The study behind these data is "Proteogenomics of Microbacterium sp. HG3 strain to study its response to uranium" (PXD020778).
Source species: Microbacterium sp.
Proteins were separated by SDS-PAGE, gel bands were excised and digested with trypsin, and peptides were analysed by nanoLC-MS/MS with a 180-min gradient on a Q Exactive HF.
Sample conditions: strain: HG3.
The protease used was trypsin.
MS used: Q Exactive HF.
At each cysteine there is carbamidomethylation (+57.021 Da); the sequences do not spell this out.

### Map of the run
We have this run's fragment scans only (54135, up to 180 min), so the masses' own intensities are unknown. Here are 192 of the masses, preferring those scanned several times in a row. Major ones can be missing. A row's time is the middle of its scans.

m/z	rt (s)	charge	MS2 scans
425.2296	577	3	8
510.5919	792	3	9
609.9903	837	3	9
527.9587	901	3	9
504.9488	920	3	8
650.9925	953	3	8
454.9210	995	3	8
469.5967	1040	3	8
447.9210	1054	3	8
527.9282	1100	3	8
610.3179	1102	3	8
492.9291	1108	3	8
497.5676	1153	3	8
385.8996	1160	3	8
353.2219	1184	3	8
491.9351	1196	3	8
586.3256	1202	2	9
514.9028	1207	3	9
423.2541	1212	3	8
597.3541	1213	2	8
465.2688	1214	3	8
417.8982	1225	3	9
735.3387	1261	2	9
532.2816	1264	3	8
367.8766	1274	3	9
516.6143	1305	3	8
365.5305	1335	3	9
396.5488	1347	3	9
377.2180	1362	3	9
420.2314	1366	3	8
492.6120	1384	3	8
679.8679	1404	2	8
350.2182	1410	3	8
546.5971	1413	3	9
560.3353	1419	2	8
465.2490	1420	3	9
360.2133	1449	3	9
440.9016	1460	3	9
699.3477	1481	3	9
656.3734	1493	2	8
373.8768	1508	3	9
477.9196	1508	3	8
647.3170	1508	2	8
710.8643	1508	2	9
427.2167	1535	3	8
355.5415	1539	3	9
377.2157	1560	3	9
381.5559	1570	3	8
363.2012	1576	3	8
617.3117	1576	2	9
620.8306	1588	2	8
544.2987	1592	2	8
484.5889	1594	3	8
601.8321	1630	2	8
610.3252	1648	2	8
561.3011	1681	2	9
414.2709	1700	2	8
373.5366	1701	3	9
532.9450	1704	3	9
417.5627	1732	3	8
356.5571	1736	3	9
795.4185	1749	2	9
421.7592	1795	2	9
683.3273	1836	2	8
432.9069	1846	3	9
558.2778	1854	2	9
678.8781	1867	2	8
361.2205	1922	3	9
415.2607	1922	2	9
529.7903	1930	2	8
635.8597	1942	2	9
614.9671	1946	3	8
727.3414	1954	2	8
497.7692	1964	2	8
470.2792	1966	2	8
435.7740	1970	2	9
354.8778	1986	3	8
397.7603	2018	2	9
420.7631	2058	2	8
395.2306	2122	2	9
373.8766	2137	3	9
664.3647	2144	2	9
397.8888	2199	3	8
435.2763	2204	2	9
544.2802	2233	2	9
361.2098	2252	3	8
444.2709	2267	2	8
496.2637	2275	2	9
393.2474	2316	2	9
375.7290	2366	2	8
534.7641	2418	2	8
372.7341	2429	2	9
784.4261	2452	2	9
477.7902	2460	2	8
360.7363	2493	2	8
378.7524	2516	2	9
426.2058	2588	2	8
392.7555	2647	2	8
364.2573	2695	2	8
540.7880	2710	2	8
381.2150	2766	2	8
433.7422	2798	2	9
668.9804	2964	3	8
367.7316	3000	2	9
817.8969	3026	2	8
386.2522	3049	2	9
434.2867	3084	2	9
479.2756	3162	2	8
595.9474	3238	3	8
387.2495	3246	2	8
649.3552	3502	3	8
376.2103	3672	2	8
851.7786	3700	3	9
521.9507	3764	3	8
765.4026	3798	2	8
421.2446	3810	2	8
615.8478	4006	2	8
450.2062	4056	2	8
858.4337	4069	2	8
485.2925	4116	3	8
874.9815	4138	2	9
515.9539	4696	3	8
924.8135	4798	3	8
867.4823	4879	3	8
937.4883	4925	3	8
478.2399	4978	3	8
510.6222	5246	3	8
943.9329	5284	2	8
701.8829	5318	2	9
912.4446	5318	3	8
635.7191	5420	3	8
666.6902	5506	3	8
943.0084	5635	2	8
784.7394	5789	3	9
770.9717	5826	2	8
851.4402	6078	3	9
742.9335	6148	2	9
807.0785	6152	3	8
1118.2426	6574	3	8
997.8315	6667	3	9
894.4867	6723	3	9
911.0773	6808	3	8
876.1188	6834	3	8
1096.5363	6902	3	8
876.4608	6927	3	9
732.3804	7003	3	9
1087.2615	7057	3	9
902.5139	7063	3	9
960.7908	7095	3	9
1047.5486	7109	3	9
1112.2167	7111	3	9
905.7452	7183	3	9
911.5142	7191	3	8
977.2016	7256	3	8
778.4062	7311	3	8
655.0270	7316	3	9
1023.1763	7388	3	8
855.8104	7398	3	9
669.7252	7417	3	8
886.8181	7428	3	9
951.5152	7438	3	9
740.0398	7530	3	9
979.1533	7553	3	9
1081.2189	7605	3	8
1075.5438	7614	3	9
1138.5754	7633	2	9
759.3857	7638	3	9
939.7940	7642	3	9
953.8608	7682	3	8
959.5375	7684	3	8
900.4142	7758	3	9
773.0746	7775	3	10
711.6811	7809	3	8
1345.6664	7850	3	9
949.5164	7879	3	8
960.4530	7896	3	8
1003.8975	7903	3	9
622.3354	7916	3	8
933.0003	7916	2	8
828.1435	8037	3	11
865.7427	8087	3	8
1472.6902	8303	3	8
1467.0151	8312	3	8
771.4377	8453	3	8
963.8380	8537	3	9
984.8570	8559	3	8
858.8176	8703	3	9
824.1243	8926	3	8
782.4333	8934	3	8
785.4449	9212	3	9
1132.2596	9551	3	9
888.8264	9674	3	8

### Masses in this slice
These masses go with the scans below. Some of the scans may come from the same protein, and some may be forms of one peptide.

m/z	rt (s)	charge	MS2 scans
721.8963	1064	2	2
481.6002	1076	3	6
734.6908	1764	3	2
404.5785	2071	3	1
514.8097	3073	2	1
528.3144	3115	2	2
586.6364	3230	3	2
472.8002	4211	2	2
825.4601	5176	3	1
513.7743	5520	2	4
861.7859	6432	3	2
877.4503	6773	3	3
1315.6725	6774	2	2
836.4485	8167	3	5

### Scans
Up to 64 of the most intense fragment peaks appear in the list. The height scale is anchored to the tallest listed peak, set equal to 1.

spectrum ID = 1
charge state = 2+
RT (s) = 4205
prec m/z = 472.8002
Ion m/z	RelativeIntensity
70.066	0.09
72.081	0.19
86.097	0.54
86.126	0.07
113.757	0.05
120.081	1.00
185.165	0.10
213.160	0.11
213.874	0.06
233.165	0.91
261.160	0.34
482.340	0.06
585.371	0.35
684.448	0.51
Match: FLVLLRPS - 90%
From: TetR/AcrR family transcriptional regulator (F6W70_01790, A0AAD3X4W5, Microbacterium maritypicum)
Peaks accounted for:
m/z 70.066: immonium P
m/z 72.081: immonium V
m/z 86.097: immonium L/I
m/z 120.081: immonium F
m/z 185.165: internal-LV-CO
m/z 213.160: internal-LV
m/z 233.165: a(2)
m/z 261.160: b(2)
m/z 585.371: y(5)
m/z 684.448: y(6)

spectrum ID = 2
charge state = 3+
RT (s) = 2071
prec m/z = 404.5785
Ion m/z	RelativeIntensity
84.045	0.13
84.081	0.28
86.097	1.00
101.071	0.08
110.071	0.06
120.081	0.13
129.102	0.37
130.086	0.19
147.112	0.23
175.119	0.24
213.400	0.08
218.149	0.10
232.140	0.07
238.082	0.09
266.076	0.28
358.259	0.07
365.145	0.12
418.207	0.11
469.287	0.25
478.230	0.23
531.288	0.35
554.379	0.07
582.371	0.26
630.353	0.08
Match: RALQLVLQDR - 99%
From: Enoyl-CoA hydratase/isomerase family protein (PWF71_04075, A0AAJ6AQ29, Microbacterium maritypicum)
Peaks accounted for:
m/z 84.045: immonium Q-NH3
m/z 86.097: immonium L/I
m/z 101.071: immonium Q
m/z 175.119: y(1)
m/z 418.207: y(3)
m/z 469.287: b(4)
m/z 531.288: y(4)
m/z 554.379: a(5)
m/z 582.371: b(5)
m/z 630.353: y(5)

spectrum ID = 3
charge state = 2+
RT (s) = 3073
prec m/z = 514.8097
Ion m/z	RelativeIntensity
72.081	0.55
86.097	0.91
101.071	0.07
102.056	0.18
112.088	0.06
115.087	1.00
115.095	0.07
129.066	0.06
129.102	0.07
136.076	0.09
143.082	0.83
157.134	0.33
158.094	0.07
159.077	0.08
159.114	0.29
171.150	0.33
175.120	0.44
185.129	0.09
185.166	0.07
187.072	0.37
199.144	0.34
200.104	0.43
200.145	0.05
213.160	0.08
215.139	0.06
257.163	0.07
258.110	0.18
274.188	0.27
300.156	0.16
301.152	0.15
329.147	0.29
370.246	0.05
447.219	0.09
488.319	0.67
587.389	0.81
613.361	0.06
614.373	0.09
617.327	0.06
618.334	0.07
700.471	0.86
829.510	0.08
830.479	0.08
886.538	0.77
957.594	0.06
Match: AAGELVTLVR - 99%
Peaks accounted for:
m/z 72.081: immonium V
m/z 86.097: immonium L/I
m/z 101.071: internal-AG-CO
m/z 102.056: immonium E
m/z 112.088: immonium R-NH3
m/z 115.087: a(2)
m/z 129.066: internal-AG
m/z 143.082: b(2)
m/z 158.094: y(1)-NH3
m/z 159.077: internal-GE-CO
m/z 175.120: y(1)
m/z 185.166: internal-LV-CO
m/z 187.072: internal-GE
m/z 200.104: b(3)
m/z 213.160: internal-LV
m/z 215.139: internal-TL
m/z 257.163: y(2)-NH3
m/z 258.110: internal-AGE
m/z 274.188: y(2)
m/z 300.156: internal-GEL
m/z 301.152: a(4)
m/z 329.147: b(4)
m/z 370.246: y(3)-NH3
m/z 488.319: y(4)
m/z 587.389: y(5)
m/z 700.471: y(6)
m/z 829.510: y(7)
m/z 886.538: y(8)

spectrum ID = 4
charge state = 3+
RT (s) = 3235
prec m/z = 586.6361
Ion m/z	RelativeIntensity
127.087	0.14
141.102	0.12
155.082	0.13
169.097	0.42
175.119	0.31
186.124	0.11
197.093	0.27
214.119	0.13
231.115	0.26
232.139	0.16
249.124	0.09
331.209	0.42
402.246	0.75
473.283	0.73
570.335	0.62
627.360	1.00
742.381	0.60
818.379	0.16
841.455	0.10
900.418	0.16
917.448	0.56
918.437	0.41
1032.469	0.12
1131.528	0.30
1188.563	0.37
Match: VNGFRLDDVDGPAAVGR - 99%
Peaks accounted for:
m/z 127.087: internal-GP-CO
m/z 141.102: internal-PA-CO
m/z 155.082: internal-GP
m/z 169.097: internal-PA
m/z 175.119: y(1)
m/z 186.124: a(2)
m/z 197.093: b(2)-NH3
m/z 214.119: b(2)
m/z 232.139: y(2)
m/z 331.209: y(3)
m/z 402.246: y(4)
m/z 473.283: y(5)
m/z 570.335: y(6)
m/z 627.360: y(7)
m/z 742.381: y(8)
m/z 841.455: y(9)
m/z 900.418: b(8)-NH3
m/z 917.448: b(8)
m/z 1188.563: b(11)

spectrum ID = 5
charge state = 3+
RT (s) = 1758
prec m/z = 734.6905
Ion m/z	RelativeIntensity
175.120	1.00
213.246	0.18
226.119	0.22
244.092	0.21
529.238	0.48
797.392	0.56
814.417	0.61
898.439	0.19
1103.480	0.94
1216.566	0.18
Match: (ac)-SDQRPQYGELATPEEQRR - 90%
From: DUF6264 family protein (PWF71_11295, A0AAJ5SM74, Microbacterium maritypicum)
Peaks accounted for:
m/z 175.120: y(1)
m/z 226.119: internal-PQ
m/z 244.092: internal-DQ
m/z 529.238: b(4)
m/z 797.392: y(6)-NH3
m/z 814.417: y(6)
m/z 898.439: y(7)-NH3
m/z 1103.480: b(9)
m/z 1216.566: b(10)

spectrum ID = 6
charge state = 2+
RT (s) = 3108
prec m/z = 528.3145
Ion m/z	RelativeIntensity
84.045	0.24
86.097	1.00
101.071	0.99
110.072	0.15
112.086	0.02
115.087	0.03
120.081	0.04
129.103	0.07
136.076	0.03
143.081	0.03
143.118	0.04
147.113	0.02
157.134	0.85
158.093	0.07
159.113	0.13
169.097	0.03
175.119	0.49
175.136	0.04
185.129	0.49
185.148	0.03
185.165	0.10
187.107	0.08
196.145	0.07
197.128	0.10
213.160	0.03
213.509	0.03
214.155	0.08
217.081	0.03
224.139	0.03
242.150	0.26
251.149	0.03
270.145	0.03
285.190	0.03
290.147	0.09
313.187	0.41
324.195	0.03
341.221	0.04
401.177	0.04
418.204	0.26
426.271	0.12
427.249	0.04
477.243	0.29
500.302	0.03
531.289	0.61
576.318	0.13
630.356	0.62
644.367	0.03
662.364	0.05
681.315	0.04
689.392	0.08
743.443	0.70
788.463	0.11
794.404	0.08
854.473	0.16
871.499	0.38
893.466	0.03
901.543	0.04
Compared with scan 2, this peptide measures about 156.10 Da lighter. The peaks in common include scan 2's y(1), y(3), y(4) and y(5). Shifted by that mass: scan 2's b(4) to 313.187 (b(3) here), b(5) to 426.271 (b(4) here).
Match: ALQLVLQDR - 99%
From: Enoyl-CoA hydratase/isomerase family protein (PWF71_04075, A0AAJ6AQ29, Microbacterium maritypicum)
Peaks accounted for:
m/z 84.045: immonium Q-NH3
m/z 86.097: immonium L/I
m/z 101.071: immonium Q
m/z 112.086: immonium R-NH3
m/z 157.134: a(2)
m/z 158.093: y(1)-NH3
m/z 175.119: y(1)
m/z 185.129: b(2)
m/z 185.165: internal-LV-CO
m/z 213.160: internal-LV
m/z 214.155: internal-LQ-CO
m/z 242.150: internal-LQ
m/z 285.190: a(3)
m/z 290.147: y(2)
m/z 313.187: b(3)
m/z 341.221: internal-QLV
m/z 401.177: y(3)-NH3
m/z 418.204: y(3)
m/z 426.271: b(4)
m/z 427.249: y(7)-H2O(2+)
m/z 531.289: y(4)
m/z 630.356: y(5)
m/z 743.443: y(6)
m/z 854.473: y(7)-NH3
m/z 871.499: y(7)
Likely co-fragmented peptide: VSEIDHIVLVGGSTR (3+), giving b(2) 187.107, y(5) 477.243, y(7) 689.392, y(8) 788.463, b(7) 794.404, y(9) 901.543

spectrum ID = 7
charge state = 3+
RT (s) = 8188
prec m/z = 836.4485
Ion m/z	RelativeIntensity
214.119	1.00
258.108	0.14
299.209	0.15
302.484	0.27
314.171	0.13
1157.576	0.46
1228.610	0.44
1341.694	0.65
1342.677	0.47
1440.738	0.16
Match: AAALEGAGAELLVLATNTMHLVADR - 60%
Peaks accounted for:
m/z 214.119: b(3)
m/z 258.108: internal-EGA
m/z 314.171: internal-ALE
m/z 1157.576: y(10)
m/z 1228.610: y(11)
m/z 1341.694: y(12)

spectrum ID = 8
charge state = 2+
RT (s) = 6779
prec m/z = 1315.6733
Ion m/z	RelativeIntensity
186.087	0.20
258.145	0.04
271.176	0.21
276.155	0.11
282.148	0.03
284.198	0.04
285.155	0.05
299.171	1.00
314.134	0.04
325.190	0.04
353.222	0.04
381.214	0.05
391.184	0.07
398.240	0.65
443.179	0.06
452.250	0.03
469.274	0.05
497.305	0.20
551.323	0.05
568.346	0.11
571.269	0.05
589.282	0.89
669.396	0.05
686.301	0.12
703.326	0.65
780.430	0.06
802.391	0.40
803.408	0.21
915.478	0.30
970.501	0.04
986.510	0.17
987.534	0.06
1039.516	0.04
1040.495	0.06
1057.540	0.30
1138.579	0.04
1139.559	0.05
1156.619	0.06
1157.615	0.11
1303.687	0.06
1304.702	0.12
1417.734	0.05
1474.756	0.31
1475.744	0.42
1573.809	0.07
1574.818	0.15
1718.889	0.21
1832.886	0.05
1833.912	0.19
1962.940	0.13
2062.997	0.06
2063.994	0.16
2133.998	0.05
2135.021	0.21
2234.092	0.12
Match: NALVVATEDGSVGNFVAAIVNPTDEK - 99%
Peaks accounted for:
m/z 186.087: b(2)
m/z 258.145: y(2)-H2O
m/z 271.176: a(3)
m/z 276.155: y(2)
m/z 282.148: b(3)-NH3
m/z 284.198: internal-ALV
m/z 299.171: b(3)
m/z 314.134: internal-PTD
m/z 381.214: b(4)-NH3
m/z 391.184: y(3)
m/z 398.240: b(4)
m/z 443.179: internal-PTDE
m/z 497.305: b(5)
m/z 551.323: b(6)-NH3
m/z 568.346: b(6)
m/z 571.269: y(5)-H2O
m/z 589.282: y(5)
m/z 669.396: b(7)
m/z 686.301: y(6)-NH3
m/z 703.326: y(6)
m/z 780.430: b(8)-H2O
m/z 802.391: y(7)
m/z 915.478: y(8)
m/z 986.510: y(9)
m/z 1039.516: b(11)-H2O
m/z 1040.495: b(11)-NH3
m/z 1057.540: y(10)
m/z 1138.579: b(12)-H2O
m/z 1139.559: b(12)-NH3
m/z 1156.619: y(11)
m/z 1303.687: y(12)
m/z 1417.734: y(13)
m/z 1474.756: y(14)
m/z 1832.886: y(18)
m/z 2062.997: y(20)

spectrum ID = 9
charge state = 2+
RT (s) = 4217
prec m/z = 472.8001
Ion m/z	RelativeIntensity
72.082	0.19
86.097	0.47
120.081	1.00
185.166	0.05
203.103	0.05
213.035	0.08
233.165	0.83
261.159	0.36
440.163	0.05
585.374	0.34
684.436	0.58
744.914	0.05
The same precursor as scan 1 and at about the same time. The peaks in common include scan 1's b(2), y(5) and y(6).
Match: FLVLLRPS - 90%
From: TetR/AcrR family transcriptional regulator (F6W70_01790, A0AAD3X4W5, Microbacterium maritypicum)
Peaks accounted for:
m/z 72.082: immonium V
m/z 86.097: immonium L/I
m/z 120.081: immonium F
m/z 203.103: y(2)
m/z 233.165: a(2)
m/z 261.159: b(2)
m/z 585.374: y(5)
m/z 684.436: y(6)

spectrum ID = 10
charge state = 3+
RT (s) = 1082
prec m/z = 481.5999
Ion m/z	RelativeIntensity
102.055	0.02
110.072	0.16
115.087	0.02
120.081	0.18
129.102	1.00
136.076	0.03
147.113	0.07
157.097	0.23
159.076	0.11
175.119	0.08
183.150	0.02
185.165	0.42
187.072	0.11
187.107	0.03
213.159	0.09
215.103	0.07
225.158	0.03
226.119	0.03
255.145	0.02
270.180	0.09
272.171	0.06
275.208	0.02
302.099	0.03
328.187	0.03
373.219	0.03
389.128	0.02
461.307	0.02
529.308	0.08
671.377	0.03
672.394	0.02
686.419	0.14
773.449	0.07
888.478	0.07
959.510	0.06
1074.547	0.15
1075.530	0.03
Match: GVLVDADSPQSVKK - 99%
Peaks accounted for:
m/z 129.102: a(2)
m/z 147.113: y(1)
m/z 157.097: b(2)
m/z 159.076: internal-DA-CO
m/z 185.165: internal-VL-CO
m/z 187.072: internal-DA
m/z 187.107: internal-SV
m/z 213.159: internal-VL
m/z 215.103: internal-VD
m/z 226.119: internal-PQ
m/z 270.180: b(3)
m/z 275.208: y(2)
m/z 302.099: internal-DAD
m/z 328.187: internal-LVD
m/z 389.128: internal-DADS
m/z 461.307: y(4)
m/z 686.419: y(6)
m/z 773.449: y(7)
m/z 888.478: y(8)
m/z 959.510: y(9)
m/z 1074.547: y(10)

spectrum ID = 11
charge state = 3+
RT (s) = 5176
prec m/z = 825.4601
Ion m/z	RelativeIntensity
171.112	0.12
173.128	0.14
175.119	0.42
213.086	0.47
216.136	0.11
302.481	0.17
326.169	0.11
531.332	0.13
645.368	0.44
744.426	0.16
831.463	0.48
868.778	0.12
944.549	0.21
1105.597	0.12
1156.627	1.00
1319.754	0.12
Match: SKLGSLYANIGLTPDLSVSAQLAR - 90%
From: Enoyl-CoA hydratase/isomerase family protein (PWF71_04075, A0AAJ6AQ29, Microbacterium maritypicum)
Peaks accounted for:
m/z 171.112: internal-LG
m/z 175.119: y(1)
m/z 213.086: internal-PD
m/z 216.136: b(2)
m/z 326.169: internal-PDL
m/z 645.368: y(6)
m/z 744.426: y(7)
m/z 831.463: y(8)
m/z 944.549: y(9)
m/z 1156.627: y(11)

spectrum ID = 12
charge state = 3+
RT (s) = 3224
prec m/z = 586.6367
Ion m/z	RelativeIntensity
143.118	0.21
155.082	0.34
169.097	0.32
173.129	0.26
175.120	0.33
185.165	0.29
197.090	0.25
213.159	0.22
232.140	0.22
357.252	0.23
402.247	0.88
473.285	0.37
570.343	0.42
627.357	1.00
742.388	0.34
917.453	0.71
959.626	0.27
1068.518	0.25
Same precursor as scan 4 and at about the same time. Shared peaks include that scan's b(8), y(1), y(2), y(4), y(5), y(6), y(7) and y(8).
Match: VNGFRLDDVDGPAAVGR - 99%
Peaks accounted for:
m/z 155.082: internal-GP
m/z 169.097: internal-PA
m/z 175.120: y(1)
m/z 197.090: b(2)-NH3
m/z 232.140: y(2)
m/z 402.247: y(4)
m/z 473.285: y(5)
m/z 570.343: y(6)
m/z 627.357: y(7)
m/z 742.388: y(8)
m/z 917.453: b(8)

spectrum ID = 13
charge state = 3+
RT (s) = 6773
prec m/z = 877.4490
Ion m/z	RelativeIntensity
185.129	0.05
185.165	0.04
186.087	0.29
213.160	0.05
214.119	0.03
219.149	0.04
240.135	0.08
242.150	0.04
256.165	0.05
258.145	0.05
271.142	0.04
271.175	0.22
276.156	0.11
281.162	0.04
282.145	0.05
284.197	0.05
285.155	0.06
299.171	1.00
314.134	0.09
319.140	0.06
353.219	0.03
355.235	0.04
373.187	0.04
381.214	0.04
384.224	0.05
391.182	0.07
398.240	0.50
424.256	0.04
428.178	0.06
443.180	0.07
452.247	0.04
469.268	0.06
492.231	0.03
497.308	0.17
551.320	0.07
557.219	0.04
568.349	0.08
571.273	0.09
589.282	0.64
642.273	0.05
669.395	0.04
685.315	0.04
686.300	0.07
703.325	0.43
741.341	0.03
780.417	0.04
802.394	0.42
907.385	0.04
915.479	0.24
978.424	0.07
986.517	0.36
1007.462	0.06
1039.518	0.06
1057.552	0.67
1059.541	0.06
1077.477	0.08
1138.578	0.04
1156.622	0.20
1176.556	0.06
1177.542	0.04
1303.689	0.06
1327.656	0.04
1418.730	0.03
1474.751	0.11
Same neutral mass as scan 8, at another charge and at about the same time. Shared peaks include that scan's y(6), y(7), y(8), y(9), y(10), y(11), y(12) and y(14).
Match: NALVVATEDGSVGNFVAAIVNPTDEK - 99%
Peaks accounted for:
m/z 185.129: internal-AL
m/z 185.165: internal-LV-CO
m/z 186.087: b(2)
m/z 213.160: internal-LV
m/z 214.119: internal-VN
m/z 242.150: internal-VAA
m/z 256.165: internal-AAI
m/z 258.145: y(2)-H2O
m/z 271.142: internal-VGN
m/z 271.175: a(3)
m/z 276.156: y(2)
m/z 281.162: b(3)-H2O
m/z 282.145: b(3)-NH3
m/z 284.197: internal-ALV
m/z 299.171: b(3)
m/z 314.134: internal-PTD
m/z 319.140: internal-GNF
m/z 355.235: internal-VAAI
m/z 381.214: b(4)-NH3
m/z 391.182: y(3)
m/z 398.240: b(4)
m/z 424.256: internal-IVNP
m/z 428.178: internal-NPTD
m/z 443.180: internal-PTDE
m/z 492.231: y(4)
m/z 497.308: b(5)
m/z 551.320: b(6)-NH3
m/z 568.349: b(6)
m/z 571.273: y(5)-H2O
m/z 589.282: y(5)
m/z 669.395: b(7)
m/z 685.315: y(6)-H2O
m/z 686.300: y(6)-NH3
m/z 703.325: y(6)
m/z 802.394: y(7)
m/z 915.479: y(8)
m/z 986.517: y(9)
m/z 1057.552: y(10)
m/z 1138.578: b(12)-H2O
m/z 1156.622: y(11)
m/z 1303.689: y(12)
m/z 1327.656: b(14)
m/z 1474.751: y(14)

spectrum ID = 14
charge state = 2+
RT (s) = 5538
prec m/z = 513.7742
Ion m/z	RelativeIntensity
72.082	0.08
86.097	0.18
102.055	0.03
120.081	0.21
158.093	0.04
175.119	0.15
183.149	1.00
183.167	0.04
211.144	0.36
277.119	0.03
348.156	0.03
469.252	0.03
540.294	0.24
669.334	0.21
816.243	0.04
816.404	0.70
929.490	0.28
Match: PLFEAFFR - 99%
From: UDP-galactopyranose mutase (MLI01_16910, A0A4Y4B591, Microbacterium maritypicum)
Peaks accounted for:
m/z 86.097: immonium L/I
m/z 102.055: immonium E
m/z 120.081: immonium F
m/z 158.093: y(1)-NH3
m/z 175.119: y(1)
m/z 183.149: a(2)
m/z 211.144: b(2)
m/z 277.119: internal-FE
m/z 348.156: internal-FEA
m/z 469.252: y(3)
m/z 540.294: y(4)
m/z 669.334: y(5)
m/z 816.404: y(6)
m/z 929.490: y(7)

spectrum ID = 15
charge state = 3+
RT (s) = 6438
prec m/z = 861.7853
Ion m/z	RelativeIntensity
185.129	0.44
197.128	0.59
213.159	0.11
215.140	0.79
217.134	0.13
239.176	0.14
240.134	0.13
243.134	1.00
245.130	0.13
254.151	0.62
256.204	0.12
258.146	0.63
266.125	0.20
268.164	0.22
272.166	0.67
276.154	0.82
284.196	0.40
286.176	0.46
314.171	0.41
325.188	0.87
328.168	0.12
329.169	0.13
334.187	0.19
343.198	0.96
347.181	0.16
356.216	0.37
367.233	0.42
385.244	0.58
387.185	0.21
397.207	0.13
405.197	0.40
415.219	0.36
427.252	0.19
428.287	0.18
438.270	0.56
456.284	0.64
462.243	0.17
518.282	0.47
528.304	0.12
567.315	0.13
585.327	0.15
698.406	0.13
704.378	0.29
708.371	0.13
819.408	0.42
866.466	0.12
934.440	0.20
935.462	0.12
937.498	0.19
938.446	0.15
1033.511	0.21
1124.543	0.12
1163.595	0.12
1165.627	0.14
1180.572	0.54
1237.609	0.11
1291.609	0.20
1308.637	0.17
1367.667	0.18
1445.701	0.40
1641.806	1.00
Match: LGITALELMPVHQFVDDSVLEEK - 99%
Peaks accounted for:
m/z 185.129: internal-AL
m/z 197.128: internal-PV
m/z 213.159: internal-VL
m/z 215.140: internal-IT
m/z 217.134: internal-LM-CO
m/z 243.134: internal-LE
m/z 245.130: internal-LM
m/z 256.204: a(3)
m/z 258.146: y(2)-H2O
m/z 266.125: internal-HQ
m/z 268.164: internal-ITA-H2O
m/z 276.154: y(2)
m/z 284.196: b(3)
m/z 286.176: internal-ITA
m/z 314.171: internal-ALE
m/z 328.168: internal-MPV
m/z 334.187: internal-PVH
m/z 343.198: internal-GITA
m/z 356.216: internal-LEL
m/z 367.233: b(4)-H2O
m/z 385.244: b(4)
m/z 387.185: y(3)-H2O
m/z 405.197: y(3)
m/z 415.219: internal-TALE
m/z 427.252: internal-ALEL
m/z 428.287: a(5)
m/z 438.270: b(5)-H2O
m/z 456.284: b(5)
m/z 462.243: internal-PVHQ
m/z 518.282: y(4)
m/z 698.406: b(7)
m/z 704.378: y(6)
m/z 819.408: y(7)
m/z 934.440: y(8)
m/z 1033.511: y(9)
m/z 1180.572: y(10)
m/z 1291.609: y(11)-NH3
m/z 1308.637: y(11)
m/z 1445.701: y(12)
m/z 1641.806: y(14)

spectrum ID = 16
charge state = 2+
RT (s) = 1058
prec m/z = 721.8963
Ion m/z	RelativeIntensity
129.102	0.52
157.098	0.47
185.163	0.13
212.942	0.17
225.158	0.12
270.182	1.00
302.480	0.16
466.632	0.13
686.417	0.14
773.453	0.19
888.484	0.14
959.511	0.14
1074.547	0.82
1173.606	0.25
Same neutral mass as scan 10, in a different charge state and at about the same time. The peaks in common include that scan's b(2), b(3), y(6), y(7), y(8), y(9) and y(10).
Match: GVLVDADSPQSVKK - 99%
Peaks accounted for:
m/z 129.102: a(2)
m/z 157.098: b(2)
m/z 270.182: b(3)
m/z 686.417: y(6)
m/z 773.453: y(7)
m/z 888.484: y(8)
m/z 959.511: y(9)
m/z 1074.547: y(10)
m/z 1173.606: y(11)

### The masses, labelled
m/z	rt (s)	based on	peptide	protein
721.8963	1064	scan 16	GVLVDADSPQSVKK	-
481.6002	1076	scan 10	GVLVDADSPQSVKK	-
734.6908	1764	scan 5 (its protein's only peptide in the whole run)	(ac)-SDQRPQYGELATPEEQRR	DUF6264 family protein (A0AAJ5SM74) (rests on one peptide)
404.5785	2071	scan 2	RALQLVLQDR	Enoyl-CoA hydratase/isomerase family protein (A0AAJ6AQ29)
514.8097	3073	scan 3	AAGELVTLVR	-
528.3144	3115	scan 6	ALQLVLQDR	Enoyl-CoA hydratase/isomerase family protein (A0AAJ6AQ29)
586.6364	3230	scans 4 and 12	VNGFRLDDVDGPAAVGR	-
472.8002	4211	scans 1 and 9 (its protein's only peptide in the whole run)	FLVLLRPS	TetR/AcrR family transcriptional regulator (A0AAD3X4W5) (rests on one peptide)
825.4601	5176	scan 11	SKLGSLYANIGLTPDLSVSAQLAR	Enoyl-CoA hydratase/isomerase family protein (A0AAJ6AQ29)
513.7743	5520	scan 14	PLFEAFFR	UDP-galactopyranose mutase (A0A4Y4B591)
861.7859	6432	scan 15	LGITALELMPVHQFVDDSVLEEK	-
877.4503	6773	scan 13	NALVVATEDGSVGNFVAAIVNPTDEK	-
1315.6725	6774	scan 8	NALVVATEDGSVGNFVAAIVNPTDEK	-
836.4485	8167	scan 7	AAALEGAGAELLVLATNTMHLVADR (uncertain)	-

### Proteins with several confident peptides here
- Scans 2, 6 and 11: 3 peptides of Enoyl-CoA hydratase/isomerase family protein (PWF71_04075, A0AAJ6AQ29, Microbacterium maritypicum). These scans cover residues 129-152 and 158-167 of its 266 residues.